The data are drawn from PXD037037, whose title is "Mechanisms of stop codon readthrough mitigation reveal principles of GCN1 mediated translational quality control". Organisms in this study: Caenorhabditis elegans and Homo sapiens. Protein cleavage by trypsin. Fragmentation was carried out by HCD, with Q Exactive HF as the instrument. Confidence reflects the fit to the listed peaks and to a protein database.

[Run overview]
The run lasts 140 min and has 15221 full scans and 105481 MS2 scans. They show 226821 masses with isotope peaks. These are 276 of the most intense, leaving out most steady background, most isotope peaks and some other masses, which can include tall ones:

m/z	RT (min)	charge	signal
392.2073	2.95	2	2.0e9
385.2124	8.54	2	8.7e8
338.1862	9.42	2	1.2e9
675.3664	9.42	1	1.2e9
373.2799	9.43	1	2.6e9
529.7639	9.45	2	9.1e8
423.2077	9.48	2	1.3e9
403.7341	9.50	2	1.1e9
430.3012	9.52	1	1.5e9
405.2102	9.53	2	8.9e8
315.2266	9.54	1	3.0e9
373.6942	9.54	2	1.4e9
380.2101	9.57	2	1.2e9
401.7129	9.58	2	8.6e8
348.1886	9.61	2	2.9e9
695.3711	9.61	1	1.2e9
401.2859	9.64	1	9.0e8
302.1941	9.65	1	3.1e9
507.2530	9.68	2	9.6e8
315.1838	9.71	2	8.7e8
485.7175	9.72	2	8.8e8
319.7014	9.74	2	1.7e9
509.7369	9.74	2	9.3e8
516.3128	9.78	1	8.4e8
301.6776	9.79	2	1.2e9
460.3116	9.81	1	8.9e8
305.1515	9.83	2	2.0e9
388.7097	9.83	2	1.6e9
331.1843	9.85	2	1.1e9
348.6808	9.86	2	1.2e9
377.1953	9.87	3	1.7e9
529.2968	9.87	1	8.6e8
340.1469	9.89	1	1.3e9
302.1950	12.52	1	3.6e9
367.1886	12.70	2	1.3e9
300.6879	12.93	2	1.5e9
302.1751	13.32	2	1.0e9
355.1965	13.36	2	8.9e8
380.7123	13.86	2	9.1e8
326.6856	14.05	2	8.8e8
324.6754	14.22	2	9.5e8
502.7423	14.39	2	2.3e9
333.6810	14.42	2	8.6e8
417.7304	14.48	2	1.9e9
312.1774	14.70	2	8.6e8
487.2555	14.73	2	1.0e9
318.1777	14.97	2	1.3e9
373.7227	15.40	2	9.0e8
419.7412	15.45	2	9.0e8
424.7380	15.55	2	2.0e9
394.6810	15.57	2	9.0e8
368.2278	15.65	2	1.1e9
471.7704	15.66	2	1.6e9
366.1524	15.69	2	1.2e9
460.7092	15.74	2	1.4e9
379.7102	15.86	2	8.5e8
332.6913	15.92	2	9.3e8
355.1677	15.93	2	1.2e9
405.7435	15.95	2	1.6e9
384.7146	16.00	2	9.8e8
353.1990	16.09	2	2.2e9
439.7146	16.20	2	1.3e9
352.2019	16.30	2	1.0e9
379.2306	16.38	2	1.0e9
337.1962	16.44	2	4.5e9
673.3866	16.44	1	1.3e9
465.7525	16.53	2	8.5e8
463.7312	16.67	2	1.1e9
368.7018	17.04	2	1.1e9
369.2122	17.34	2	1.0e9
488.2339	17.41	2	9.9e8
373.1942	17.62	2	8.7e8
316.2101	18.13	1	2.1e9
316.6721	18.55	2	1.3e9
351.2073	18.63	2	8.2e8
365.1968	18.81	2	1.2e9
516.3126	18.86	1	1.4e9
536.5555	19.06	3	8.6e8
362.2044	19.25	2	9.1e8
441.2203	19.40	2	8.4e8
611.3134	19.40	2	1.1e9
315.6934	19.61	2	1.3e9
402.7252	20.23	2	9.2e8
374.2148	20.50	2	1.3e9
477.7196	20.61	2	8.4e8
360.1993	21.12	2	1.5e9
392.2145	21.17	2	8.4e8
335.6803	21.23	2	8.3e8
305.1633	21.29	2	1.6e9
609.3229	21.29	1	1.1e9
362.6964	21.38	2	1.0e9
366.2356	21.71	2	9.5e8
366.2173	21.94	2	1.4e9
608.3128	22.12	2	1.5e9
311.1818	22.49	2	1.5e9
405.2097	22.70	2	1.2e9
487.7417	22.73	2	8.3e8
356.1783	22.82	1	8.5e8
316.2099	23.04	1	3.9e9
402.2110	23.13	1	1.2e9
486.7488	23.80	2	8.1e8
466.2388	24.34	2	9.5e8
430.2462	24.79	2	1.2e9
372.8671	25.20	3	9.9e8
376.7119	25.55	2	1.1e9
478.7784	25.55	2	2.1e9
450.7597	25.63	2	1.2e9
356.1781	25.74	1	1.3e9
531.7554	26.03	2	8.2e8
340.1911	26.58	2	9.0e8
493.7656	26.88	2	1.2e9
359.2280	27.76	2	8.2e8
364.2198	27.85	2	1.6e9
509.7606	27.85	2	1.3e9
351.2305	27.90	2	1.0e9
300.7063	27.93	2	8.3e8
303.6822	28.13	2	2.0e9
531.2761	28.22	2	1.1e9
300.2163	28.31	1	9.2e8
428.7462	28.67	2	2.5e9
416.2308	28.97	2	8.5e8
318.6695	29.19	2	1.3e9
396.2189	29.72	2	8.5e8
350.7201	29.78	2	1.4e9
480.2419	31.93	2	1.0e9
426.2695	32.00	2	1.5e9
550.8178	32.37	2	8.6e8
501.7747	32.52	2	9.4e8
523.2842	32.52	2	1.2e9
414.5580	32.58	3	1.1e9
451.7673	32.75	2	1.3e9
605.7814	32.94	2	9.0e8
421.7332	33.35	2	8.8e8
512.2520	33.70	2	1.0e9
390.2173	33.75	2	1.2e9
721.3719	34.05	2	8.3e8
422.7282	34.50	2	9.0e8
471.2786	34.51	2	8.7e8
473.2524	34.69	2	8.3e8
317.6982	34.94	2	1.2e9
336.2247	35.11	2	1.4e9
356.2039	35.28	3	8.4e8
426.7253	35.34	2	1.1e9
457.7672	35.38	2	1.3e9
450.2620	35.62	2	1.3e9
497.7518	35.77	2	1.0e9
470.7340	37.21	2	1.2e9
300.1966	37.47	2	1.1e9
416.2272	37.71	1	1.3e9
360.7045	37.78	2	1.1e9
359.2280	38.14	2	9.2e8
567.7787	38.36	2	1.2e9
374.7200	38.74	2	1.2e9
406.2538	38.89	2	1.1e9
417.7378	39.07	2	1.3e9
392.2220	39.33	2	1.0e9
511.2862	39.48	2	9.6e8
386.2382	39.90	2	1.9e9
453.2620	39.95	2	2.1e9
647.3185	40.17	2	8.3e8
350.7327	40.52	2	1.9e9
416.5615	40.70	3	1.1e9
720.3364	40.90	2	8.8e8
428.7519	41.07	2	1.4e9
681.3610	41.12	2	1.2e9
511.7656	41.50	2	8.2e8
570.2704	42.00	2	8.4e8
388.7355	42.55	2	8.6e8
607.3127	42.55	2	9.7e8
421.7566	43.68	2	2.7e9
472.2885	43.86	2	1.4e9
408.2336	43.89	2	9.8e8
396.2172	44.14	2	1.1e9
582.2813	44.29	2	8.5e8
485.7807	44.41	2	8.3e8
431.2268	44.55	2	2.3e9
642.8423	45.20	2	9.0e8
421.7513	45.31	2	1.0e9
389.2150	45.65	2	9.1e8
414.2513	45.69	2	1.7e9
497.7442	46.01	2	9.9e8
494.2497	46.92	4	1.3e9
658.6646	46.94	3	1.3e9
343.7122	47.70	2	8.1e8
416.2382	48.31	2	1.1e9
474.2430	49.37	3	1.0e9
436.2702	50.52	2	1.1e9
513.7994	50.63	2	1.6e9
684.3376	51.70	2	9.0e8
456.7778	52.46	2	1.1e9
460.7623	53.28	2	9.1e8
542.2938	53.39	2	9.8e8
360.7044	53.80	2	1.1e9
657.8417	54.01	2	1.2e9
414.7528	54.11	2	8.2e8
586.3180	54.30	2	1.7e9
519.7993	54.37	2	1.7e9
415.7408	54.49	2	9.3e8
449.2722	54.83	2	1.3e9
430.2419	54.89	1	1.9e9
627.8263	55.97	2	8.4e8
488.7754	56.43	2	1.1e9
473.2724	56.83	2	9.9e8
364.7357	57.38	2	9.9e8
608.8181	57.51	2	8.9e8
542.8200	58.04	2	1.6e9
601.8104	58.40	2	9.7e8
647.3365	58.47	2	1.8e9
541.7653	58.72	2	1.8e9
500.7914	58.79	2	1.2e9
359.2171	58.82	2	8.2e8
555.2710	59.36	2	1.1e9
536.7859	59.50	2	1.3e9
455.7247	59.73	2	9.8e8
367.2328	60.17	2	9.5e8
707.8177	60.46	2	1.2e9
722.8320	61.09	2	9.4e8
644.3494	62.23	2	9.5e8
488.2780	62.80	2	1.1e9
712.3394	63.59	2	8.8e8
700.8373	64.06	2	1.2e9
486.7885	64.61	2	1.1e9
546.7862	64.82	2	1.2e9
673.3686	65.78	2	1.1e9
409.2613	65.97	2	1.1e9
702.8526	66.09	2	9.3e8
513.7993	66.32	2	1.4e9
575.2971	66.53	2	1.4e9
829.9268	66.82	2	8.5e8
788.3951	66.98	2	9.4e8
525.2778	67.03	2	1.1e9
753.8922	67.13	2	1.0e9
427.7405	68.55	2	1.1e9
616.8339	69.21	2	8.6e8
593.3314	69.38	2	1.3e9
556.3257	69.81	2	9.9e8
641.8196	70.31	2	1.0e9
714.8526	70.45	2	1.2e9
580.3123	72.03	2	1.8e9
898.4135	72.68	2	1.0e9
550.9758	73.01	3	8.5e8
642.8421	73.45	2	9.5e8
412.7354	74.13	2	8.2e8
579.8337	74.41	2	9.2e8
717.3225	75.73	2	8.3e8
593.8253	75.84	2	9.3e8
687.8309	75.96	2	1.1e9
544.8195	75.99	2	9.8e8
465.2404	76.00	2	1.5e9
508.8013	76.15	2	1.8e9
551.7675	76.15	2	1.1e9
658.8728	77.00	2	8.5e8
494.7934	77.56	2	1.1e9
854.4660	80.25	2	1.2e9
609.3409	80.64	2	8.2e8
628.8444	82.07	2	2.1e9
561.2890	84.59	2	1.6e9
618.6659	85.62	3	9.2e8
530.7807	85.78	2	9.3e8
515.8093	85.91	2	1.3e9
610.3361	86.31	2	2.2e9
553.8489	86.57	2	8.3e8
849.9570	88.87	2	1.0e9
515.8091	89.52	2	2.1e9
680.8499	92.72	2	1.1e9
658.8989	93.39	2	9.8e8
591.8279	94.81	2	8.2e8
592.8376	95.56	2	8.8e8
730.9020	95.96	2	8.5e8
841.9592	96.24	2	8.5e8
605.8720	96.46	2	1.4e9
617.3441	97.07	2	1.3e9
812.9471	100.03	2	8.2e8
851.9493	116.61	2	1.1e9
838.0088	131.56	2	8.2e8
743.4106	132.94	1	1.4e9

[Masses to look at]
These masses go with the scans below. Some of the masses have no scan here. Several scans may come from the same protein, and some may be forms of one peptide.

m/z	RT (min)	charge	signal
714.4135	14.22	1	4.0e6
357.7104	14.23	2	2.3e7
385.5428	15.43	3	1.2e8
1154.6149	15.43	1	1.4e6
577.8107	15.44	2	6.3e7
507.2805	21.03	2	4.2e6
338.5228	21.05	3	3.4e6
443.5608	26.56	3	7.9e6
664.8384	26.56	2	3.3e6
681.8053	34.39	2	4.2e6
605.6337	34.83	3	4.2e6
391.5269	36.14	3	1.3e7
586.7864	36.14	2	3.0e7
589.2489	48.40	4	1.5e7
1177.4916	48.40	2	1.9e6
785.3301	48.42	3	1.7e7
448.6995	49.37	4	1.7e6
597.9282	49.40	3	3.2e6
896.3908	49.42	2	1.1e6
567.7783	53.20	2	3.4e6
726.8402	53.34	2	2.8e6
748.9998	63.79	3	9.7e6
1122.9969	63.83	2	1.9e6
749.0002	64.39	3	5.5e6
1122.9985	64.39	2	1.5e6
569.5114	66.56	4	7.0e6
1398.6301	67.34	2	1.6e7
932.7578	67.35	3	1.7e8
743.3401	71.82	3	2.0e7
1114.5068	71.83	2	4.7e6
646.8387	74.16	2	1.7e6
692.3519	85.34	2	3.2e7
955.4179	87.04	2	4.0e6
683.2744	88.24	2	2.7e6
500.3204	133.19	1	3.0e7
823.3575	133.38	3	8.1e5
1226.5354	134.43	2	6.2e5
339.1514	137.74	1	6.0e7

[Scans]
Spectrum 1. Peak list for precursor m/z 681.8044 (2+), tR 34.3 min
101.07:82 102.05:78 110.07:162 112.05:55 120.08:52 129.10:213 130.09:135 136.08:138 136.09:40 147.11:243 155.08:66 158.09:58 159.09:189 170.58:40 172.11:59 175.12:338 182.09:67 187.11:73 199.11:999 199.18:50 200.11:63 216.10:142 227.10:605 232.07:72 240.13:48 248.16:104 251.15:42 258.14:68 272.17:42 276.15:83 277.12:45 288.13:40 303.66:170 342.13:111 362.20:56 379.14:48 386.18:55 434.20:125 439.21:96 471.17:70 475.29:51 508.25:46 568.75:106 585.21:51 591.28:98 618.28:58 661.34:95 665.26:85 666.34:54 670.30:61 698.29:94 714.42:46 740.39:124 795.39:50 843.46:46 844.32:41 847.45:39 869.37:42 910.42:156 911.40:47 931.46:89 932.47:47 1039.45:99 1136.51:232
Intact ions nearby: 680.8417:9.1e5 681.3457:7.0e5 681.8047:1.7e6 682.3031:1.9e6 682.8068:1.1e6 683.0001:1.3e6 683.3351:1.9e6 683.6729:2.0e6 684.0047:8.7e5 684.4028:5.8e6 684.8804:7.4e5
Explained peaks:
147.11  y1 +K
276.15  y2 +E
439.21  y3 +Y
666.34  y5 +NL
795.39  y6 +E
910.42  y7 +D
1039.45  y8 +E
1136.51  y9 +P
568.75  y9²⁺
227.10  b2 +PE
129.10  y1-H2O
130.09  y1-NH3
258.14  y2-H2O
199.11  a2
342.13  internal PED
585.21  internal PEDEN
698.29  internal PEDENL
102.05  E immonium
136.08  Y immonium
Best hit: PEPEDENLYEK
Chance of being right: 0.99
Other candidates: none in contention
From: NADH dehydrogenase [ubiquinone] 1 beta subcomplex subunit 11, mitochondrial (NDUFB11, Q9NX14, Homo sapiens)

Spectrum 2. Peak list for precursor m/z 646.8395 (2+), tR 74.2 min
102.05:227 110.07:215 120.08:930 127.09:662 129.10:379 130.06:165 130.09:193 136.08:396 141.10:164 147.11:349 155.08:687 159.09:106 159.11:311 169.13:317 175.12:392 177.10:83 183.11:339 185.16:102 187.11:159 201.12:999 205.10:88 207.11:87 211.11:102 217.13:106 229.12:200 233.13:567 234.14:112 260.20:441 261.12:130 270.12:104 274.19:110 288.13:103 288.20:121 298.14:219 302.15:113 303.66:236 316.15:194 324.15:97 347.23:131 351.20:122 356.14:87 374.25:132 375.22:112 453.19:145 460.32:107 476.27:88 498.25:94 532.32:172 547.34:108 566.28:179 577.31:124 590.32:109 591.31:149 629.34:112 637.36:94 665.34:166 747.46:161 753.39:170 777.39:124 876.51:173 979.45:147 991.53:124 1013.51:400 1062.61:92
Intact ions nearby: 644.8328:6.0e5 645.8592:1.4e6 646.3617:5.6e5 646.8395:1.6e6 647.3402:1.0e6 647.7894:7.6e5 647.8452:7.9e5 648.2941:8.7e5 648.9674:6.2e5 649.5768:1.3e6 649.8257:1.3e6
Explained peaks:
147.11  y1 +K
260.20  y2 +L
375.22  y3 +N[Deamidated]
476.27  y4 +T
577.31  y5 +T
991.53  y9
155.08  b2 +GP
302.15  b3 +F
129.10  y1-H2O
130.09  y1-NH3
127.09  a2
298.14  internal TDV-H2O
316.15  internal TDV
120.08  F immonium
Best hit: GPFTDVVTTN[Deamidated]LK
Chance of being right: 0.99
Other candidates: none in contention
From: Vesicle-associated membrane protein-associated protein A (VAPA, Q9P0L0, Homo sapiens) (or a close relative)

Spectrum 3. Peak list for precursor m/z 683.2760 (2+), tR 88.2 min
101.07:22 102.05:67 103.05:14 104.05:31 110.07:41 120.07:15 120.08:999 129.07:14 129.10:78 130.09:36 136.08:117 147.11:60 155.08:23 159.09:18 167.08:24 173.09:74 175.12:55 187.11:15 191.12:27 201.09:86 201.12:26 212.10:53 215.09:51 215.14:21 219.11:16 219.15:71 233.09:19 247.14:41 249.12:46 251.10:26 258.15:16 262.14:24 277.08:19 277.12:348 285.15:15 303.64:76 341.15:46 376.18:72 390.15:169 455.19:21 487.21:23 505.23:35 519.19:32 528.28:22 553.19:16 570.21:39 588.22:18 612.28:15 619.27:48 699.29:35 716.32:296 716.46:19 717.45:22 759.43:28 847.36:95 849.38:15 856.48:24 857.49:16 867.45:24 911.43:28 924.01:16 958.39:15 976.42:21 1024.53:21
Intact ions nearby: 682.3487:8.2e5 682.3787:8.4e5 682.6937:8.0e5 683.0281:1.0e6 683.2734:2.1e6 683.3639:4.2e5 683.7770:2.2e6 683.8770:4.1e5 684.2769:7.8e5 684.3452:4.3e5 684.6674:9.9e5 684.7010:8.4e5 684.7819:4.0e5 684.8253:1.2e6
Explained peaks:
147.11  y1 +K
262.14  y2 +D
376.18  y3 +N
505.23  y4 +E
619.27  y5 +N
716.32  y6 +P
847.36  y7 +M
976.42  y8 +E
390.15  b3 +C[Pyro-carbamidomethyl]VF
519.19  b4 +E
129.10  y1-H2O
130.09  y1-NH3
487.21  y4-H2O
699.29  y6-NH3
958.39  y8-H2O
215.09  a2
212.10  internal PN
219.15  internal VF-CO
247.14  internal VF
249.12  internal FE-CO
277.12  internal FE
341.15  internal PNE
455.19  internal PNEN
570.21  internal PNEND
102.05  E immonium
104.05  M immonium
120.08  F immonium
Best hit: C[Pyro-carbamidomethyl]VFEMPNENDK
Chance of being right: 0.70
Other candidates: none in contention
From: Vesicle-associated membrane protein-associated protein A (VAPA, Q9P0L0, Homo sapiens), if the peptide is right

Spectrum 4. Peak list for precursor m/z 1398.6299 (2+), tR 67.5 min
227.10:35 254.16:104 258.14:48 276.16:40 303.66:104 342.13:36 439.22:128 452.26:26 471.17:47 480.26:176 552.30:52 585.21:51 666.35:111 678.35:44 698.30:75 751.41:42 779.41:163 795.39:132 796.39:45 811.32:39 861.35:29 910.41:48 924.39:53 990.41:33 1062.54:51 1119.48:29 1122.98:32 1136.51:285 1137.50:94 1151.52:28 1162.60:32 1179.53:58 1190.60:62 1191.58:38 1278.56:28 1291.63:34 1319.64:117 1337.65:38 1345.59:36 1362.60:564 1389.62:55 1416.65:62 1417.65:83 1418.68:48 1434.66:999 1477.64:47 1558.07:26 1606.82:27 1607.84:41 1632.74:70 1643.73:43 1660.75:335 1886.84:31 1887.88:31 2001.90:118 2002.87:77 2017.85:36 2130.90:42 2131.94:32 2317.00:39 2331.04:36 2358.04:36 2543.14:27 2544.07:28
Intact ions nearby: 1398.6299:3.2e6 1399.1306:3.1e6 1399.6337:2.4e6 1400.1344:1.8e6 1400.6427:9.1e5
Compared with scan 1, this peptide measures about 1433.65 Da heavier. The peaks in common include scan 1's y2, y3, y5, y6, y7 and y9. Shifted by that mass: that scan's b2 to 1660.75 (b14 here).
Explained peaks:
276.16  y2 +EK
439.22  y3 +Y
552.30  y4 +L
666.35  y5 +N
795.39  y6 +E
910.41  y7 +D
1136.51  y9 +PE
1362.60  y11 +PE
1477.64  y12 +D
2017.85  y16
2317.00  y19 +PTT
2543.14  y21 +PE
254.16  b2 +RP
480.26  b4 +PE
678.35  b6 +PT
779.41  b7 +T
1062.54  b9 +PW
1190.60  b10 +Q
1319.64  b11 +E
1434.66  b12 +D
1660.75  b14 +PE
1886.84  b16 +PE
2001.90  b17 +D
2130.90  b18 +E
1122.98  b19²⁺ +N
2358.04  b20 +L
1179.53  b20²⁺
258.14  y2-H2O
1119.48  y9-NH3
1345.59  y11-NH3
1416.65  b12-H2O
1417.65  b12-NH3
1643.73  b14-NH3
452.26  a4
751.41  a7
1162.60  a10
1389.62  parent-H2O²⁺
227.10  internal PE
342.13  internal EDP
471.17  internal EDPE
585.21  internal PEDEN
698.30  internal PEDENL
Best hit: RPPEPTTPWQEDPEPEDENLYEK
Chance of being right: 0.99
Other candidates: none in contention
From: NADH dehydrogenase [ubiquinone] 1 beta subcomplex subunit 11, mitochondrial (NDUFB11, Q9NX14, Homo sapiens)

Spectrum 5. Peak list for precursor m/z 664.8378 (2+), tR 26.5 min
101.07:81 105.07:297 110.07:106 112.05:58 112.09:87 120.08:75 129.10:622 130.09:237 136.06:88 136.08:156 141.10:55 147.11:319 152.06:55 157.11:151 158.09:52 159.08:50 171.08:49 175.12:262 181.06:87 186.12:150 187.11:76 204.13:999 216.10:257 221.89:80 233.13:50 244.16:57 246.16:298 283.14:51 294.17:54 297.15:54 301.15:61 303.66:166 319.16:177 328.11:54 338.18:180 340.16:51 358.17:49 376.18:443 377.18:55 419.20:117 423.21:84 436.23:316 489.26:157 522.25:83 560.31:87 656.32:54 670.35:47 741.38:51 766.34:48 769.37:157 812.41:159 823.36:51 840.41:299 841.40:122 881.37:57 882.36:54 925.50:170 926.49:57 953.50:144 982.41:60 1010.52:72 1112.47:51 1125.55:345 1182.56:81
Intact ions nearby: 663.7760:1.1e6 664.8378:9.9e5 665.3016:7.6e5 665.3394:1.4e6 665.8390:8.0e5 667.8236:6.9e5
Explained peaks:
147.11  y1 +K
204.13  y2 +G
319.16  y3 +D
376.18  y4 +G
489.26  y5 +L
560.31  y6 +A
294.17  b2 +RH
423.21  b3 +E
769.37  b7
840.41  b8 +A
953.50  b9 +L
1010.52  b10 +G
1125.55  b11 +D
1182.56  b12 +G
129.10  y1-H2O
130.09  y1-NH3
186.12  y2-H2O
187.11  y2-NH3
301.15  y3-H2O
358.17  y4-H2O
741.38  a7
812.41  a8
925.50  a9
656.32  parent-NH3²⁺
110.07  H immonium
112.09  R-NH3 immonium
120.08  F immonium
Best hit: RHEGFAAALGDGK
Chance of being right: 0.99
Other candidates: none in contention
From: Large ribosomal subunit protein bL20m (MRPL20, Q9BYC9, Homo sapiens)

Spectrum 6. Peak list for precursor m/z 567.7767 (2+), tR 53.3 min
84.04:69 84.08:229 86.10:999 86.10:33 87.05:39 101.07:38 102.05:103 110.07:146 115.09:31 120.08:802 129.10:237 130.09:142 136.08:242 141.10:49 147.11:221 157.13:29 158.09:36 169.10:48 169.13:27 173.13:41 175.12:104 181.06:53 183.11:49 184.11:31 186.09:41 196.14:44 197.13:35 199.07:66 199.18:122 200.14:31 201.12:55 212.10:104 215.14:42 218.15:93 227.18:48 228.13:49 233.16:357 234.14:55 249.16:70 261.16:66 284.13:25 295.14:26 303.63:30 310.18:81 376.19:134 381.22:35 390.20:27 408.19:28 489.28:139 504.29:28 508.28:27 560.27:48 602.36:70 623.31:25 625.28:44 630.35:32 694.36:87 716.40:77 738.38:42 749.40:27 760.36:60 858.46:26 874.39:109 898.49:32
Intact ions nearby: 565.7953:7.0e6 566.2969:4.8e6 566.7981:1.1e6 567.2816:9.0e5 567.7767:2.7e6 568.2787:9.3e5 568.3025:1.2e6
Explained peaks:
147.11  y1 +K
310.18  y2 +Y
560.27  y4 +SY
760.36  y6 +AE
874.39  y7 +N
261.16  b2 +FL
129.10  y1-H2O
130.09  y1-NH3
233.16  a2
158.09  internal NA-CO
186.09  internal NA
200.14  internal LN-CO
228.13  internal LN
84.04  E-H2O immonium
84.08  K-NH3 immonium
86.10  L/I immonium
87.05  N immonium
102.05  E immonium
120.08  F immonium
136.08  Y immonium
Best hit: FLNAESYYK
Chance of being right: 0.99
Other candidates: none in contention
From: Tetratricopeptide repeat protein 14 (TTC14, Q96N46, Homo sapiens)

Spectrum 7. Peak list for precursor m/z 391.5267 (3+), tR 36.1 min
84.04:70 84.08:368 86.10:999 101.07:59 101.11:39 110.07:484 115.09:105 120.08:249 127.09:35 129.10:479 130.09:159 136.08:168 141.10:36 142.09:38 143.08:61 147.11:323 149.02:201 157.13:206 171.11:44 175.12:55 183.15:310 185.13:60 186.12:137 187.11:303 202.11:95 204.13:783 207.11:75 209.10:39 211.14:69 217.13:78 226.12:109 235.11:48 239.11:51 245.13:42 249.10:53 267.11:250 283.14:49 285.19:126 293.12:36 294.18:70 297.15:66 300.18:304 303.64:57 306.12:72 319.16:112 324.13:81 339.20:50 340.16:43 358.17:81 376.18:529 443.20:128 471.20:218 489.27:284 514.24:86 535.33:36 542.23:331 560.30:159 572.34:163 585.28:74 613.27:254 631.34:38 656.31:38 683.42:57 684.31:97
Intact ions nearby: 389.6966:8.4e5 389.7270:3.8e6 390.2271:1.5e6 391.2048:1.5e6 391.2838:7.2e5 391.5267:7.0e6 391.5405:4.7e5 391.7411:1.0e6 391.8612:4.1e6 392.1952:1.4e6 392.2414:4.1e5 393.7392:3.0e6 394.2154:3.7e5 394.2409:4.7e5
Compared with scan 5, the neutral mass is about 156.10 Da lighter. The peaks in common include scan 5's y1, y2, y3, y4, y5 and y6. Shifted by that mass: that scan's b3 to 267.11 (b2 here), b7 to 613.27 (b6 here), b8 to 684.31 (b7 here).
Explained peaks:
147.11  y1 +K
204.13  y2 +G
319.16  y3 +D
376.18  y4 +G
489.27  y5 +L
560.30  y6 +A
631.34  y7 +A
267.11  b2 +HE
324.13  b3 +G
471.20  b4 +F
542.23  b5 +A
613.27  b6 +A
684.31  b7 +A
129.10  y1-H2O
130.09  y1-NH3
186.12  y2-H2O
187.11  y2-NH3
358.17  y4-H2O
249.10  b2-H2O
306.12  b3-H2O
239.11  a2
443.20  a4
514.24  a5
585.28  a6
656.31  a7
115.09  internal AA-CO
143.08  internal AA
157.13  internal AL-CO
171.11  internal LG
185.13  internal AL
84.04  E-H2O immonium
84.08  K-NH3 immonium
86.10  L/I immonium
101.11  K immonium
110.07  H immonium
120.08  F immonium
Best hit: HEGFAAALGDGK
Chance of being right: 0.99
Other candidates: none in contention
From: Large ribosomal subunit protein bL20m (MRPL20, Q9BYC9, Homo sapiens)

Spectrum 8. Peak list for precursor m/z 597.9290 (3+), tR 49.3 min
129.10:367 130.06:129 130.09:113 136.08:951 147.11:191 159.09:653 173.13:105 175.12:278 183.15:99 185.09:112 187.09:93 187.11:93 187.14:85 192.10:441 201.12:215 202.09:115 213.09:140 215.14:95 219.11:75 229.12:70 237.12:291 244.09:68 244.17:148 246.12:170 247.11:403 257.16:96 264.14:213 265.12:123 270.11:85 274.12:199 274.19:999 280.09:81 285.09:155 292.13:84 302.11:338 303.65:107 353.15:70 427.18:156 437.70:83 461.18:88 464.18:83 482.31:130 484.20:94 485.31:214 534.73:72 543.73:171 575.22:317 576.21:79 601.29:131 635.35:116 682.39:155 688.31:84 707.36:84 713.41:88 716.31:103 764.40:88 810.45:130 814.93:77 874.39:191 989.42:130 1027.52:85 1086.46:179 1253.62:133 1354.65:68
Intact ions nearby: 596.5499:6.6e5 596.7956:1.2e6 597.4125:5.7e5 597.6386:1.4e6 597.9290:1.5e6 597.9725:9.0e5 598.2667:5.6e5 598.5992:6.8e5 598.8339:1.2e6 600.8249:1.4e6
Explained peaks:
147.11  y1 +K
601.29  y4 +C[Carbamidomethyl]HR[Deamidated]
874.39  y7 +GTD
437.70  y7²⁺
989.42  y8 +D
1086.46  y9 +P
543.73  y9²⁺
292.13  b2 +QY
129.10  y1-H2O
130.09  y1-NH3
534.73  y9-H2O²⁺
274.12  b2-H2O
461.18  b3-NH3
575.22  b4-H2O
576.21  b4-NH3
688.31  b5-H2O
264.14  a2
270.11  internal PDG
136.08  Y immonium
159.09  W immonium
Best hit: QYWDIPDGTDC[Carbamidomethyl]HR[Deamidated]K
Chance of being right: 0.90
Other candidates: none in contention
From: NADH dehydrogenase [ubiquinone] 1 alpha subcomplex subunit 11 (NDUFA11, Q86Y39, Homo sapiens)

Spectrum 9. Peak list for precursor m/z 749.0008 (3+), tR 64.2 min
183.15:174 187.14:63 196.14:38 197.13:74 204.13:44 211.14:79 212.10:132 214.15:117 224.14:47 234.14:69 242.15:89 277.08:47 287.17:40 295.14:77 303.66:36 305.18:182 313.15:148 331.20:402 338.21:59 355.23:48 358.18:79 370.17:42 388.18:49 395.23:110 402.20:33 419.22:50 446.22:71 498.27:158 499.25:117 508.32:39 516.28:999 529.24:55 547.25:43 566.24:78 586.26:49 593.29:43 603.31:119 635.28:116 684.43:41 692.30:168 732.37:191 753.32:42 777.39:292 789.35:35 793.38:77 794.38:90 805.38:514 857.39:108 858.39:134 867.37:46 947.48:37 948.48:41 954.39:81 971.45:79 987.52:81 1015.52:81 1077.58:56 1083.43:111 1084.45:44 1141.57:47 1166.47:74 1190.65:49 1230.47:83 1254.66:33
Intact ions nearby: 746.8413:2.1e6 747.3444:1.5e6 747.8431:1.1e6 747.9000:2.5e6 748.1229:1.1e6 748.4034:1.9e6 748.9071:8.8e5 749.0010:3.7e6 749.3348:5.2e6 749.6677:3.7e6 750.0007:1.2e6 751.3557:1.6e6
Explained peaks:
234.14  y2 +SK
331.20  y3 +P
446.22  y4 +D
593.29  y5 +F
753.32  y6 +C[Carbamidomethyl]
867.37  y7 +N
954.39  y8 +S
1083.43  y9 +E
1230.47  y10 +M[Oxidation]
635.28  b5
692.30  b6 +G
805.38  b7 +L
1015.52  b9 +PI
1166.47  y10-CH4SO
499.25  b9-H2O²⁺
777.39  a7
987.52  a9
358.18  internal PIM[Oxidation]
Best hit: YREAN[Deamidated]GLPIM[Oxidation]ESNC[Carbamidomethyl]FDPSK
Chance of being right: 0.95
Other candidates: none in contention
From: NADH dehydrogenase [ubiquinone] 1 beta subcomplex subunit 11, mitochondrial (NDUFB11, Q9NX14, Homo sapiens)

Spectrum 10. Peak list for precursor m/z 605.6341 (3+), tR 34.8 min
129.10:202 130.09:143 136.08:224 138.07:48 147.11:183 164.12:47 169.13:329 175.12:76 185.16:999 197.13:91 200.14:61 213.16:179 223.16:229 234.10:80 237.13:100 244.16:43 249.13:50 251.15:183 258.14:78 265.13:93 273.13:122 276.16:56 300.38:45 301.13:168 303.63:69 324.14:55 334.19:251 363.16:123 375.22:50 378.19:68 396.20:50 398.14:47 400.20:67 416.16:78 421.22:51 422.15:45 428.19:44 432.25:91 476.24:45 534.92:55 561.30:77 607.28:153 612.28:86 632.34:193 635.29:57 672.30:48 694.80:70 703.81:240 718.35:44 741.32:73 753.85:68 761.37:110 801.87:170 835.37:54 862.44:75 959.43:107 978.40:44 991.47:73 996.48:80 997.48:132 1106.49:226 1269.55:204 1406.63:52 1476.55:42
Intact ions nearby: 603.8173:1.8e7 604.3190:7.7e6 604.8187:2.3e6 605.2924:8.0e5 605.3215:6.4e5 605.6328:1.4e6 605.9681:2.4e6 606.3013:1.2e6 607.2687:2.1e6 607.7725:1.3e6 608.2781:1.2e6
Explained peaks:
147.11  y1 +K
276.16  y2 +E
432.25  y3 +R
561.30  y4 +E
632.34  y5 +A
761.37  y6 +E
862.44  y7 +T
991.47  y8 +E
1106.49  y9 +D
1269.55  y10 +Y
635.29  y10²⁺
1406.63  y11 +H
703.81  y11²⁺
801.87  y13²⁺ +PV
534.92  y13³⁺
213.16  b2 +LV
129.10  y1-H2O
130.09  y1-NH3
258.14  y2-H2O
694.80  y11-H2O²⁺
185.16  a2
169.13  internal VP-CO
197.13  internal VP
237.13  internal VH
273.13  internal HY-CO
301.13  internal HY
334.19  internal PVH
400.20  internal VHY
416.16  internal HYD
612.28  internal PVHYD
741.32  internal PVHYDE
136.08  Y immonium
Best hit: LVPVHYDETEAEREK
Chance of being right: 0.99
Other candidates: none in contention
From: Neuroguidin (NGDN, Q8NEJ9, Homo sapiens)

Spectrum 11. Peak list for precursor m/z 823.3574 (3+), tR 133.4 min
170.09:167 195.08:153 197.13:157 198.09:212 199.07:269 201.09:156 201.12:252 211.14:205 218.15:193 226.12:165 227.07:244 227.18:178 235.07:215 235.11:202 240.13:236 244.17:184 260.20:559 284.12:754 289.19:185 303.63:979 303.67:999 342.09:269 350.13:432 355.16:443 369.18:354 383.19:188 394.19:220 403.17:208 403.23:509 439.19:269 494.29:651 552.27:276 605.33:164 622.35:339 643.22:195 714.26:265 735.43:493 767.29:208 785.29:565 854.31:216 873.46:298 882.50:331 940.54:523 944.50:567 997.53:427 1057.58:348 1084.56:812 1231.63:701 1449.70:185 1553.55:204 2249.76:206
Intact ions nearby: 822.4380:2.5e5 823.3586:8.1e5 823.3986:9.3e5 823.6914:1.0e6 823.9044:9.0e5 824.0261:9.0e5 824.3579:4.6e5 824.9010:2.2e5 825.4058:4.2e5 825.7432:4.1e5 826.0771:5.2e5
Explained peaks:
260.20  y2 +LK
494.29  y4 +SF
622.35  y5 +Q
735.43  y6 +L
882.50  y7 +F
997.53  y8 +D
1084.56  y9 +S
1231.63  y10 +F
1449.70  y12 +SM
643.22  b6
714.26  b7 +A
785.29  b8 +A
605.33  y5-NH3
227.07  b2-H2O
342.09  b3-H2O
767.29  b8-H2O
854.31  b9-H2O
284.12  internal PGE
350.13  internal FSD
355.16  internal PGEA
Best hit: EDDPGEAASM[Oxidation]SMFSDFLQSFLK
Chance of being right: 0.70
Other candidates: EDDPGEAASMSM[Oxidation]FSDFLQSFLK [0.25]
Positional isomers that this scan does not fully resolve.
From: Nuclear pore complex protein Nup107 (NUP107, P57740, Homo sapiens)

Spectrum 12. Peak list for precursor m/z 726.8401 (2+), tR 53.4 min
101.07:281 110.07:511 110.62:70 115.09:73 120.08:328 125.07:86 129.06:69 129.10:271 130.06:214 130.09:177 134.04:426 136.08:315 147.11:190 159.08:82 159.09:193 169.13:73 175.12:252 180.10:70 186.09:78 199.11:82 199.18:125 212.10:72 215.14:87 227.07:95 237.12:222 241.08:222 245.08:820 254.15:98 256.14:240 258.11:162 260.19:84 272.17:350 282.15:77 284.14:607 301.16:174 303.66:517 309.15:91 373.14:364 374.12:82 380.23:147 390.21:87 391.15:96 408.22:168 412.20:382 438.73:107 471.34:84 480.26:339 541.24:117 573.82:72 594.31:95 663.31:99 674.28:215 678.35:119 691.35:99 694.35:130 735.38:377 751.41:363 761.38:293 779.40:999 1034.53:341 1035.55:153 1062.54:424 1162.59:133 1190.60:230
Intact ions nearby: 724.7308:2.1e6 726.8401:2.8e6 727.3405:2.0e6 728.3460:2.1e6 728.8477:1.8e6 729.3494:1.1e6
Compared with scan 4, this peptide measures about 1343.58 Da lighter. The peaks in common include that scan's b4, b6, b7, b9 and b10. Shifted by that mass: that scan's y16 to 674.28 (y5 here).
Explained peaks:
134.04  y1 +D
391.15  y3 +QE
674.28  y5 +PW
480.26  b4
678.35  b6 +PT
779.40  b7 +T
390.21  b7²⁺
438.73  b8²⁺ +P
1062.54  b9 +W
1190.60  b10 +Q
245.08  y2-H2O
373.14  y3-H2O
374.12  y3-NH3
751.41  a7
412.20  internal PWQ
541.24  internal PWQE
101.07  Q immonium
159.09  W immonium
Best hit: RPPEPTTPWQED
Chance of being right: 0.99
Other candidates: none in contention
From: NADH dehydrogenase [ubiquinone] 1 beta subcomplex subunit 11, mitochondrial (NDUFB11, Q9NX14, Homo sapiens)

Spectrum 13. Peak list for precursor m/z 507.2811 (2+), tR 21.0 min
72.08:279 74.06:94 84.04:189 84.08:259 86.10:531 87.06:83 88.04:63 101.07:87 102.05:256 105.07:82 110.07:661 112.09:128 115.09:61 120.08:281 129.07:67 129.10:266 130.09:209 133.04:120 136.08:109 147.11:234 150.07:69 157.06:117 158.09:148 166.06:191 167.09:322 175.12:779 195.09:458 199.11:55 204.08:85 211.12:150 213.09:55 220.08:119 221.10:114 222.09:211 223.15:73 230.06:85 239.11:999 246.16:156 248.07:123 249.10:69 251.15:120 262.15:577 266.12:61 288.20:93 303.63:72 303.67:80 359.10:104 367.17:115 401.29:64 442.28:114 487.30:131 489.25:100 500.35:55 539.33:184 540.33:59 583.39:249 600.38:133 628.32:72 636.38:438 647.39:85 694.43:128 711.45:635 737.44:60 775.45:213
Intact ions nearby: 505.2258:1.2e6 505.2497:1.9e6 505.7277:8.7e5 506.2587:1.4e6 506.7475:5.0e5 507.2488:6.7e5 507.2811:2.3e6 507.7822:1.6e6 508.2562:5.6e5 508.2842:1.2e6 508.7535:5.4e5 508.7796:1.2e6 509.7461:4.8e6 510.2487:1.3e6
Explained peaks:
175.12  y1 +R
288.20  y2 +L
401.29  y3 +L
500.35  y4 +V
647.39  y5 +M[Oxidation]
775.45  y6 +Q
239.11  b2 +TH
367.17  b3 +Q
158.09  y1-NH3
583.39  y5-CH4SO
711.45  y6-CH4SO
221.10  b2-H2O
249.10  b4-NH3²⁺
74.06  a1
211.12  a2
72.08  V immonium
84.04  Q-NH3 immonium
86.10  L/I immonium
101.07  Q immonium
110.07  H immonium
112.09  R-NH3 immonium
Best hit: THQM[Oxidation]VLLR
Chance of being right: 0.99
Other candidates: none in contention
From: Nuclear pore complex protein Nup107 (NUP107, P57740, Homo sapiens)

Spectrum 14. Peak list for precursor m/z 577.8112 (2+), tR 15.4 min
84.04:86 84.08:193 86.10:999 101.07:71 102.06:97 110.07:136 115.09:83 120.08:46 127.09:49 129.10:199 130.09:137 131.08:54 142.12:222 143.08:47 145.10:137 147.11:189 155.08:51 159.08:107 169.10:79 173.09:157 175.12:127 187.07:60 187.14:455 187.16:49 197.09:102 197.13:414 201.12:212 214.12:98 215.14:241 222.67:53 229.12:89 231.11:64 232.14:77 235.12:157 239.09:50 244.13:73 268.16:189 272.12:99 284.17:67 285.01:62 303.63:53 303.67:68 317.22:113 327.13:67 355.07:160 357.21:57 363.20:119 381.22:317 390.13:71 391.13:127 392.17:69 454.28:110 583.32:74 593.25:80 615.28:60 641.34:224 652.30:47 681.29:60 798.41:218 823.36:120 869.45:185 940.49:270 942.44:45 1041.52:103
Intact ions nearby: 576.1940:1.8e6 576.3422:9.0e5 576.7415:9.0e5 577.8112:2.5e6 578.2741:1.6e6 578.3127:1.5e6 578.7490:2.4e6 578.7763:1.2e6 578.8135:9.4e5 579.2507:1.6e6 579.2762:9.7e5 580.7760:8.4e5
Explained peaks:
147.11  y1 +K
317.22  y3 +GL
454.28  y4 +H
583.32  y5 +E
798.41  y7 +SQ
869.45  y8 +A
940.49  y9 +A
1041.52  y10 +T
215.14  b2 +IT
357.21  b4 +AA
129.10  y1-H2O
130.09  y1-NH3
197.13  b2-H2O
268.16  b3-H2O
187.14  a2
115.09  internal AA-CO
131.08  internal AS-CO
143.08  internal AA
145.10  internal TA-CO
155.08  internal TA-H2O
159.08  internal AS
173.09  internal TA
244.13  internal TAA
84.04  E-H2O immonium
84.08  K-NH3 immonium
86.10  L/I immonium
101.07  Q immonium
102.06  E immonium
110.07  H immonium
Best hit: ITAASQEHGLK
Chance of being right: 0.99
Other candidates: none in contention
From: Large ribosomal subunit protein bL20m (MRPL20, Q9BYC9, Homo sapiens)

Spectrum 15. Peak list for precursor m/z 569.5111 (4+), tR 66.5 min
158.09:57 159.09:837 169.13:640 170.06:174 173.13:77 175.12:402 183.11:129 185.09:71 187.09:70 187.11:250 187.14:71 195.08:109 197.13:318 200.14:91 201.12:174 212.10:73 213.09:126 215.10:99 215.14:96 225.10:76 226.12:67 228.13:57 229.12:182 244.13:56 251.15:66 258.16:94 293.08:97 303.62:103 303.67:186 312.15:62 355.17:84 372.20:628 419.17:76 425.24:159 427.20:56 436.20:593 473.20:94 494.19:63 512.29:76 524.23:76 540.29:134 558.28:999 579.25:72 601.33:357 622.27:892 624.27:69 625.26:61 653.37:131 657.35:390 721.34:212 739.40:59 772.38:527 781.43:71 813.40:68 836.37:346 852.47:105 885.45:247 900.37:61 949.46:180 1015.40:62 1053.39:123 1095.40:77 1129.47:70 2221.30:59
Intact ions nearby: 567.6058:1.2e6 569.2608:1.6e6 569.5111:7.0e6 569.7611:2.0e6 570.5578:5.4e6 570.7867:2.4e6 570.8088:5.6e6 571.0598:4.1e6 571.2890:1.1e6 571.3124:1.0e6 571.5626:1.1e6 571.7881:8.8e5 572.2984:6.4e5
Explained peaks:
175.12  y1 +R
436.20  y3 +NM[Oxidation]
622.27  y4 +W
721.34  y5 +V
836.37  y6 +D
949.46  y7 +L
212.10  b2 +NP
158.09  y1-NH3
258.16  y2-CH4SO
372.20  y3-CH4SO
419.17  y3-NH3
558.28  y4-CH4SO
657.35  y5-CH4SO
885.45  y7-CH4SO
195.08  b2-NH3
425.24  internal DPVL
159.09  W immonium
Best hit: NPDSHGYDKDPVLDVWNM[Oxidation]R isolated at M+1
Chance of being right: 0.85
Other candidates: none in contention
From: NADH dehydrogenase [ubiquinone] 1 beta subcomplex subunit 11, mitochondrial (NDUFB11, Q9NX14, Homo sapiens)

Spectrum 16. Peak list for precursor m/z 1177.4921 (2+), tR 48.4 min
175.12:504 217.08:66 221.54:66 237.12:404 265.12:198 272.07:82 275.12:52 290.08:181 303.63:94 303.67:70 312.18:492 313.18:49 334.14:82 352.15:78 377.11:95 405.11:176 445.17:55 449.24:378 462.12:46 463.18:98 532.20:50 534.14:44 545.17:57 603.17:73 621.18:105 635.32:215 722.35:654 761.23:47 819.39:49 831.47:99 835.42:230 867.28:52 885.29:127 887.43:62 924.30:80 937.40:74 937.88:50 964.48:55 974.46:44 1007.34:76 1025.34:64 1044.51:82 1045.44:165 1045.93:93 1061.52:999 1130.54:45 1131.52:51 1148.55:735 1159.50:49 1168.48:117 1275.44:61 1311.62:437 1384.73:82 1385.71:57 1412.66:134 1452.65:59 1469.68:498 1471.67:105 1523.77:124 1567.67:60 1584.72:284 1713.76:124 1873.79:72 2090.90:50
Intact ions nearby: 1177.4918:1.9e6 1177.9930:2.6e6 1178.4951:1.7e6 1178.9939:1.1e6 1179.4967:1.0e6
Explained peaks:
175.12  y1 +R
312.18  y2 +H
449.24  y3 +H
635.32  y4 +W
722.35  y5 +S
835.42  y6 +I
964.48  y7 +E
1061.52  y8 +P
1148.55  y9 +S
1311.62  y10 +Y
1412.66  y11 +T
1469.68  y12 +G
1584.72  y13 +D
1713.76  y14 +E
1873.79  y15 +C[Carbamidomethyl]
937.40  y15²⁺
1045.44  y17²⁺ +SE
265.12  b2 +TY
352.15  b3 +S
885.29  b7
1044.51  y8-NH3
1130.54  y9-H2O
1452.65  y12-NH3
334.14  b3-H2O
463.18  b4-H2O
867.28  b7-H2O
924.30  b8-H2O
1025.34  b9-H2O
1275.44  b11-H2O
237.12  a2
1168.48  parent-H2O²⁺
217.08  internal SE
272.07  internal EC[Carbamidomethyl]-H2O
275.12  internal HH
290.08  internal EC[Carbamidomethyl]
377.11  internal SEC[Carbamidomethyl]
405.11  internal C[Carbamidomethyl]ED
Best hit: TYSEC[Carbamidomethyl]EDGTYSPEISWHHR
Chance of being right: 0.99
Other candidates: none in contention
From: Phosphatidylserine synthase 1 (PTDSS1, P48651, Homo sapiens)

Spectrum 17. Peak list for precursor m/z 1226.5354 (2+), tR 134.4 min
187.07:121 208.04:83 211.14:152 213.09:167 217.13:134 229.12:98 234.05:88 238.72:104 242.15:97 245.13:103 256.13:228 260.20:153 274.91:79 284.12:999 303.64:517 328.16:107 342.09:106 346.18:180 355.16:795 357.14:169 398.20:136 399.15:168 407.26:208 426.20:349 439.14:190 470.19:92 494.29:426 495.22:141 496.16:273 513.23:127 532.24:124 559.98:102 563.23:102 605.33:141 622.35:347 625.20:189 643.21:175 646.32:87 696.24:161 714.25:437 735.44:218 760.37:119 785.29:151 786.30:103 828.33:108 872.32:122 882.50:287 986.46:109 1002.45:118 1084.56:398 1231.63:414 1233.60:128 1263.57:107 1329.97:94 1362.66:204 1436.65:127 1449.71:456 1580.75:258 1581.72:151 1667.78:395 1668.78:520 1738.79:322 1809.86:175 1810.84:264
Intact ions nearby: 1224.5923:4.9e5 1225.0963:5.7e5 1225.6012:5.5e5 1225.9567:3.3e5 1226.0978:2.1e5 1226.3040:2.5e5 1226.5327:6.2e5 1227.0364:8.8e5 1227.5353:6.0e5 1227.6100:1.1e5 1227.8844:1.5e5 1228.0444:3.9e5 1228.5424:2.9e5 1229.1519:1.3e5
Explained peaks:
260.20  y2 +LK
407.26  y3 +F
494.29  y4 +S
622.35  y5 +Q
735.44  y6 +L
882.50  y7 +F
1084.56  y9 +SD
1231.63  y10 +F
1362.66  y11 +M
1449.71  y12 +S
1580.75  y13 +M
1667.78  y14 +S
1738.79  y15 +A
1809.86  y16 +A
643.21  b6
714.25  b7 +A
785.29  b8 +A
872.32  b9 +S
605.33  y5-NH3
342.09  b3-H2O
439.14  b4-H2O
496.16  b5-H2O
625.20  b6-H2O
696.24  b7-H2O
187.07  internal GE
213.09  internal DP
242.15  internal LQ
284.12  internal PGE
355.16  internal PGEA
399.15  internal DPGE
426.20  internal PGEAA
1668.78  y14+i
Best hit: EDDPGEAASMSMFSDFLQSFLK
Chance of being right: 0.99
Other candidates: none in contention
From: Nuclear pore complex protein Nup107 (NUP107, P57740, Homo sapiens)

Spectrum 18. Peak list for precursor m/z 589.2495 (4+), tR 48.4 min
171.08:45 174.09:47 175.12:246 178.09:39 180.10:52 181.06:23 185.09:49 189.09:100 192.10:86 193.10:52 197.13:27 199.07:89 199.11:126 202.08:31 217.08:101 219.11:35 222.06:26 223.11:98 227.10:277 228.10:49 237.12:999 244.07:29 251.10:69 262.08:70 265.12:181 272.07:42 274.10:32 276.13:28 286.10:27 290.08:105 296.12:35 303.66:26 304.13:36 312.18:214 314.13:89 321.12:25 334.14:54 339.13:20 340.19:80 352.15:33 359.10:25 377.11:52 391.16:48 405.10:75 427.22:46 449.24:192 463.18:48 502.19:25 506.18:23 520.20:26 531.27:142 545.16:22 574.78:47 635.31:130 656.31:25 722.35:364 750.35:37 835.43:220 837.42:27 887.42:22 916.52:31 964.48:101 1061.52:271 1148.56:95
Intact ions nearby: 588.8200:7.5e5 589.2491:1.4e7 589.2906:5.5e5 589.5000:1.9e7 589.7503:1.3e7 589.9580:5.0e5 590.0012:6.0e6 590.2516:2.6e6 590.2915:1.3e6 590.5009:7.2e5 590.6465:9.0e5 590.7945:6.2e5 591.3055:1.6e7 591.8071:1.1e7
The same neutral mass as scan 16, at another charge and at about the same time. Recurring here: that scan's y2, y3, y4, y5, y6, y7, y8 and y9.
Explained peaks:
175.12  y1 +R
312.18  y2 +H
449.24  y3 +H
635.31  y4 +W
722.35  y5 +S
835.43  y6 +I
964.48  y7 +E
1061.52  y8 +P
531.27  y8²⁺
1148.56  y9 +S
574.78  y9²⁺
656.31  y10²⁺ +Y
265.12  b2 +TY
352.15  b3 +S
334.14  b3-H2O
463.18  b4-H2O
237.12  a2
185.09  internal SP
189.09  internal SE-CO
199.07  internal SE-H2O
199.11  internal PE-CO
217.08  internal SE
223.11  internal YS-CO
227.10  internal PE
251.10  internal YS
262.08  internal EC[Carbamidomethyl]-CO
272.07  internal EC[Carbamidomethyl]-H2O
274.10  internal DGT
290.08  internal EC[Carbamidomethyl]
296.12  internal SPE-H2O
314.13  internal SPE
340.19  internal PEI
359.10  internal SEC[Carbamidomethyl]-H2O
377.11  internal SEC[Carbamidomethyl]
405.10  internal C[Carbamidomethyl]ED
427.22  internal SPEI
Best hit: TYSEC[Carbamidomethyl]EDGTYSPEISWHHR
Chance of being right: 0.99
Other candidates: none in contention
From: Phosphatidylserine synthase 1 (PTDSS1, P48651, Homo sapiens)

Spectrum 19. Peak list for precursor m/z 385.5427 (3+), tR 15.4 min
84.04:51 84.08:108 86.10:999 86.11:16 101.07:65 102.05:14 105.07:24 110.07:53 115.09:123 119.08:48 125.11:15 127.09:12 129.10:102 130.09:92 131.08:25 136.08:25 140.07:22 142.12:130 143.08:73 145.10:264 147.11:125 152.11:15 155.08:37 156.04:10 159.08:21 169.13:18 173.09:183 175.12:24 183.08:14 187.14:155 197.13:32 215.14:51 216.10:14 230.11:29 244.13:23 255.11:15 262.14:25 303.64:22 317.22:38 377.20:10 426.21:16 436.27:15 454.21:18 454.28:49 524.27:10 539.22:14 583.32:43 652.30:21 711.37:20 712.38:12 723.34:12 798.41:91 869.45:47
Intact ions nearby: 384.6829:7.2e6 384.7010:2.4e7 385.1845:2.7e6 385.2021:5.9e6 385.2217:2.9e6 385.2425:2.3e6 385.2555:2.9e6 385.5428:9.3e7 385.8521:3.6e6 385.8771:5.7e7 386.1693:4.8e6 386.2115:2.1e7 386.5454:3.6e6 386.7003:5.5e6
The same neutral mass as scan 14, in a different charge state and at about the same time. Shared peaks include that scan's b2, y1, y3, y4, y5, y7 and y8.
Explained peaks:
147.11  y1 +K
317.22  y3 +GL
454.28  y4 +H
583.32  y5 +E
798.41  y7 +SQ
869.45  y8 +A
215.14  b2 +IT
129.10  y1-H2O
130.09  y1-NH3
436.27  y4-H2O
197.13  b2-H2O
187.14  a2
115.09  internal AA-CO
131.08  internal AS-CO
143.08  internal AA
145.10  internal TA-CO
155.08  internal TA-H2O
159.08  internal AS
173.09  internal TA
216.10  internal SQ
230.11  internal AAS
244.13  internal TAA
84.04  E-H2O immonium
84.08  K-NH3 immonium
86.10  L/I immonium
101.07  Q immonium
102.05  E immonium
110.07  H immonium
Best hit: ITAASQEHGLK
Chance of being right: 0.99
Other candidates: none in contention
From: Large ribosomal subunit protein bL20m (MRPL20, Q9BYC9, Homo sapiens)

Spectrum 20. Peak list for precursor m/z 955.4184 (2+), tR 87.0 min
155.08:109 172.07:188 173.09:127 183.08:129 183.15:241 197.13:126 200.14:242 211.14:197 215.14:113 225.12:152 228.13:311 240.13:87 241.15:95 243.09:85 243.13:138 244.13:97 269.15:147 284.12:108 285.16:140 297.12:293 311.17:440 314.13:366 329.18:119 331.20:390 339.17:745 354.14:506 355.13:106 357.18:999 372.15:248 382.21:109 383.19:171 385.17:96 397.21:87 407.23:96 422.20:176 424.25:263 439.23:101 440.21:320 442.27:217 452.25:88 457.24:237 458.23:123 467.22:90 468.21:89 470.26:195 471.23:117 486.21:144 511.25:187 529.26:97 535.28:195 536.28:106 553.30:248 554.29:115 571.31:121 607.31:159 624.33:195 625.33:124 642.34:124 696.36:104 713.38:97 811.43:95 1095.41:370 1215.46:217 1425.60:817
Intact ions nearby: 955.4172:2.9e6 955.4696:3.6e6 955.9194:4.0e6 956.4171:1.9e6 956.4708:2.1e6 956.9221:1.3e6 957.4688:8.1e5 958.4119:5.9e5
Explained peaks:
331.20  y3 +PSK
1215.46  y10
1425.60  y12 +PI
372.15  b4
183.08  b2-H2O
297.12  b3-H2O
354.14  b4-H2O
355.13  b4-NH3
467.22  b5-H2O
468.21  b5-NH3
173.09  a2
285.16  internal NGL
382.21  internal NGLP
Best hit: EANGLPIMESN[Deamidated]C[Carbamidomethyl]FDPSK
Chance of being right: 0.65
Other candidates: none in contention
From: NADH dehydrogenase [ubiquinone] 1 beta subcomplex subunit 11, mitochondrial (NDUFB11, Q9NX14, Homo sapiens), if the peptide is right

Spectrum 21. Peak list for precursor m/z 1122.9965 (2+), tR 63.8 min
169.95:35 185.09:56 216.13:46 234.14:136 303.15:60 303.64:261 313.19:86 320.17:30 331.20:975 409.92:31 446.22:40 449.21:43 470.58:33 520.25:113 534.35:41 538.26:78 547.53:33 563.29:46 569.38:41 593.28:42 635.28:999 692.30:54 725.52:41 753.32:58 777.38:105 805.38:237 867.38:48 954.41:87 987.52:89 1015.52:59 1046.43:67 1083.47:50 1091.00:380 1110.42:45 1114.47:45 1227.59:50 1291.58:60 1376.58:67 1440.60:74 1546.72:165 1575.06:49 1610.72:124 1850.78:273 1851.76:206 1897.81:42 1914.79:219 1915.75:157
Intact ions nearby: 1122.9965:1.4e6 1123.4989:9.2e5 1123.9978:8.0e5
Same neutral mass as scan 9, in a different charge state and at about the same time. Recurring here: scan 9's b9, y2, y3, y4, y5, y6, y7 and y8.
Explained peaks:
234.14  y2 +SK
331.20  y3 +P
446.22  y4 +D
593.28  y5 +F
753.32  y6 +C[Carbamidomethyl]
867.38  y7 +N
954.41  y8 +S
1440.60  y12
1610.72  y14 +GL
320.17  b2 +YR
449.21  b3 +E
520.25  b4 +A
635.28  b5 +N[Deamidated]
692.30  b6 +G
805.38  b7 +L
1015.52  b9 +PI
1291.58  b11 +M[Oxidation]E
1914.79  b16
216.13  y2-H2O
313.19  y3-H2O
1546.72  y14-CH4SO
303.15  b2-NH3
1227.59  b11-CH4SO
1897.81  b16-NH3
777.38  a7
987.52  a9
1091.00  parent-CH4SO²⁺
1114.47  parent-NH3²⁺
185.09  internal PS
Best hit: YREAN[Deamidated]GLPIM[Oxidation]ESNC[Carbamidomethyl]FDPSK
Chance of being right: 0.99
Other candidates: none in contention
From: NADH dehydrogenase [ubiquinone] 1 beta subcomplex subunit 11, mitochondrial (NDUFB11, Q9NX14, Homo sapiens)

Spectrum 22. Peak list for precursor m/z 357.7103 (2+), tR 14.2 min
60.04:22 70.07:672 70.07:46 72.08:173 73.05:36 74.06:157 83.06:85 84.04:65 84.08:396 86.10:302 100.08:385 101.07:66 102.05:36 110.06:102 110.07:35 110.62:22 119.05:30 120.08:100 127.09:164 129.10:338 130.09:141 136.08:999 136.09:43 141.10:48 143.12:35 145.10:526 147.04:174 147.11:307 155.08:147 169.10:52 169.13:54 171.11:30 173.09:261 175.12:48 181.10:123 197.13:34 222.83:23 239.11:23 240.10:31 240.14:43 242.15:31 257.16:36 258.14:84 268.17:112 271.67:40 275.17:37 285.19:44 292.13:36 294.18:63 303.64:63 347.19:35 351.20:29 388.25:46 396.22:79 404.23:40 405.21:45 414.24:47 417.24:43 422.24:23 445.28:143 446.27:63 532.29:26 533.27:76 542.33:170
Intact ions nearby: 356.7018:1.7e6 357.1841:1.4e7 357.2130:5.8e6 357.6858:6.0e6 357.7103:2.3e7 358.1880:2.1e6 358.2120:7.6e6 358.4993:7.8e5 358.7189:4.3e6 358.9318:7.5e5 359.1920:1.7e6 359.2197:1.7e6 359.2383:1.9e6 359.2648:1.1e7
Explained peaks:
147.11  y1 +K
275.17  y2 +Q
388.25  y3 +L
445.28  y4 +G
542.33  y5 +P
271.67  y5²⁺
173.09  b2 +AT
129.10  y1-H2O
130.09  y1-NH3
257.16  y2-H2O
258.14  y2-NH3
155.08  b2-H2O
422.24  b5-H2O
145.10  a2
242.15  a3
268.17  internal PGL
396.22  internal PGLQ
70.07  P immonium
74.06  T immonium
84.04  Q-NH3 immonium
84.08  K-NH3 immonium
86.10  L/I immonium
101.07  Q immonium
Best hit: ATPGLQK
Chance of being right: 0.85
Other candidates: none in contention
From: Nuclear pore complex protein Nup107 (NUP107, P57740, Homo sapiens)

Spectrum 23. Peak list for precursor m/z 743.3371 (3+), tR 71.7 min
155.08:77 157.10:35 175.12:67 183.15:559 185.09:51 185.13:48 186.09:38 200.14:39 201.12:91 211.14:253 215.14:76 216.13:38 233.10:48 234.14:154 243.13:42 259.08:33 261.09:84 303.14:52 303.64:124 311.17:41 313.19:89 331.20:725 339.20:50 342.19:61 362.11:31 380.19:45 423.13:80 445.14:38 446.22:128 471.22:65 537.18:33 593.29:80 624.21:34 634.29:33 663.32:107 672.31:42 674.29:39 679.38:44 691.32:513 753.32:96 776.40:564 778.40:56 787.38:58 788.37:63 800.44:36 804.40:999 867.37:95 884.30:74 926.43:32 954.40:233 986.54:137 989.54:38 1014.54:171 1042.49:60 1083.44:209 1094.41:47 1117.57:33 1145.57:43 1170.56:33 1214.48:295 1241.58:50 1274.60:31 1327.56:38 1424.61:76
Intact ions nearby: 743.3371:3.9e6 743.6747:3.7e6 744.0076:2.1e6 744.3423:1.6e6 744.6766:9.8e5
Relative to scan 21, the neutral mass is about 16.99 Da lighter. The peaks in common include scan 21's y2, y3, y4, y5, y6, y7 and y8. Moved by the same mass: that scan's b11 to 1274.60.
Explained peaks:
234.14  y2 +SK
331.20  y3 +P
446.22  y4 +D
593.29  y5 +F
753.32  y6 +C[Carbamidomethyl]
867.37  y7 +N
954.40  y8 +S
1083.44  y9 +E
1214.48  y10 +M
1327.56  y11 +I
1424.61  y12 +P
634.29  b5
691.32  b6 +G
804.40  b7 +L
1014.54  b9 +PI
1145.57  b10 +M
1274.60  b11 +E
216.13  y2-H2O
313.19  y3-H2O
157.10  y3-H2O²⁺
303.14  b2-NH3
674.29  b6-NH3
787.38  b7-NH3
663.32  a6
776.40  a7
986.54  a9
183.15  internal LP-CO
185.09  internal PS
186.09  internal AN
211.14  internal LP
233.10  internal ME-CO
261.09  internal ME
342.19  internal PIM
362.11  internal SNC[Carbamidomethyl]
423.13  internal C[Carbamidomethyl]FD
471.22  internal PIME
537.18  internal NC[Carbamidomethyl]FD
672.31  internal PIMESN
Best hit: YREANGLPIMESNC[Carbamidomethyl]FDPSK
Chance of being right: 0.99
Other candidates: none in contention
From: NADH dehydrogenase [ubiquinone] 1 beta subcomplex subunit 11, mitochondrial (NDUFB11, Q9NX14, Homo sapiens)

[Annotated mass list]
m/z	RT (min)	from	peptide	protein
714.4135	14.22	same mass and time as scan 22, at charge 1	ATPGLQK	NUP107
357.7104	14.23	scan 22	ATPGLQK	NUP107
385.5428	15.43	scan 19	ITAASQEHGLK	MRPL20
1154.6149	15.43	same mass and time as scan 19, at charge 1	ITAASQEHGLK	MRPL20
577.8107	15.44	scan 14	ITAASQEHGLK	MRPL20
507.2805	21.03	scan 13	THQM[Oxidation]VLLR	NUP107
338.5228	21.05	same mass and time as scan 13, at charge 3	THQM[Oxidation]VLLR	NUP107
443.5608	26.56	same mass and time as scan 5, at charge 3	RHEGFAAALGDGK	MRPL20
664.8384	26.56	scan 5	RHEGFAAALGDGK	MRPL20
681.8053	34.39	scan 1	PEPEDENLYEK	NDUFB11
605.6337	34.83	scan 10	LVPVHYDETEAEREK	NGDN
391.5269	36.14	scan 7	HEGFAAALGDGK	MRPL20
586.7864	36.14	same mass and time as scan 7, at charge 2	HEGFAAALGDGK	MRPL20
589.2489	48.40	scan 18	TYSEC[Carbamidomethyl]EDGTYSPEISWHHR	PTDSS1
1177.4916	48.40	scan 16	TYSEC[Carbamidomethyl]EDGTYSPEISWHHR	PTDSS1
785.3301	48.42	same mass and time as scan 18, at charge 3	TYSEC[Carbamidomethyl]EDGTYSPEISWHHR	PTDSS1
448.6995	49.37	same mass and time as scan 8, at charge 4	QYWDIPDGTDC[Carbamidomethyl]HR[Deamidated]K	NDUFA11
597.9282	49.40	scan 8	QYWDIPDGTDC[Carbamidomethyl]HR[Deamidated]K	NDUFA11
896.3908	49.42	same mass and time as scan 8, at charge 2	QYWDIPDGTDC[Carbamidomethyl]HR[Deamidated]K	NDUFA11
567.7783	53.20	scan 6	FLNAESYYK	TTC14
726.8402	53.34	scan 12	RPPEPTTPWQED	NDUFB11
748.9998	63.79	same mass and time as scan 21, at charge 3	YREAN[Deamidated]GLPIM[Oxidation]ESNC[Carbamidomethyl]FDPSK	NDUFB11
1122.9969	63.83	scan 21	YREAN[Deamidated]GLPIM[Oxidation]ESNC[Carbamidomethyl]FDPSK	NDUFB11
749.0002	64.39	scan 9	YREAN[Deamidated]GLPIM[Oxidation]ESNC[Carbamidomethyl]FDPSK	NDUFB11
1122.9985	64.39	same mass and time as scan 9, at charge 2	YREAN[Deamidated]GLPIM[Oxidation]ESNC[Carbamidomethyl]FDPSK	NDUFB11
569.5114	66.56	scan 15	NPDSHGYDKDPVLDVWNM[Oxidation]R isolated at M+1	NDUFB11
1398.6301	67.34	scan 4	RPPEPTTPWQEDPEPEDENLYEK	NDUFB11
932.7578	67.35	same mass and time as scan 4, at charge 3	RPPEPTTPWQEDPEPEDENLYEK	NDUFB11
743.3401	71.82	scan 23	YREANGLPIMESNC[Carbamidomethyl]FDPSK	NDUFB11
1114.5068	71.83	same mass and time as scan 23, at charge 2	YREANGLPIMESNC[Carbamidomethyl]FDPSK	NDUFB11
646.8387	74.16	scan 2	GPFTDVVTTN[Deamidated]LK	VAPA (or a close relative)
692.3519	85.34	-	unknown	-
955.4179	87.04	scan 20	EANGLPIMESN[Deamidated]C[Carbamidomethyl]FDPSK (uncertain)	NDUFB11, if the peptide is right
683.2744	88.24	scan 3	C[Pyro-carbamidomethyl]VFEMPNENDK (uncertain)	VAPA, if the peptide is right
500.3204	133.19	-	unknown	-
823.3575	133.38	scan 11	EDDPGEAASM[Oxidation]SMFSDFLQSFLK (site uncertain)	NUP107
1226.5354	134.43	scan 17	EDDPGEAASMSMFSDFLQSFLK	NUP107
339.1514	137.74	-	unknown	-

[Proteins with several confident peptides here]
- Scans 1, 4, 9, 12, 15, 21 and 23: 5 peptides of NADH dehydrogenase [ubiquinone] 1 beta subcomplex subunit 11, mitochondrial (NDUFB11, Q9NX14, Homo sapiens). These scans cover residues 47-88 and 128-146 of its 153 residues. Scan 20 may belong here too.
- Scans 5, 7, 14 and 19: 3 peptides of Large ribosomal subunit protein bL20m (MRPL20, Q9BYC9, Homo sapiens). These scans cover residues 72-82 and 124-136 of its 149 residues.
- Scans 11, 13, 17 and 22: 3 peptides of Nuclear pore complex protein Nup107 (NUP107, P57740, Homo sapiens). These scans cover residues 143-164, 195-201 and 843-850 of its 925 residues.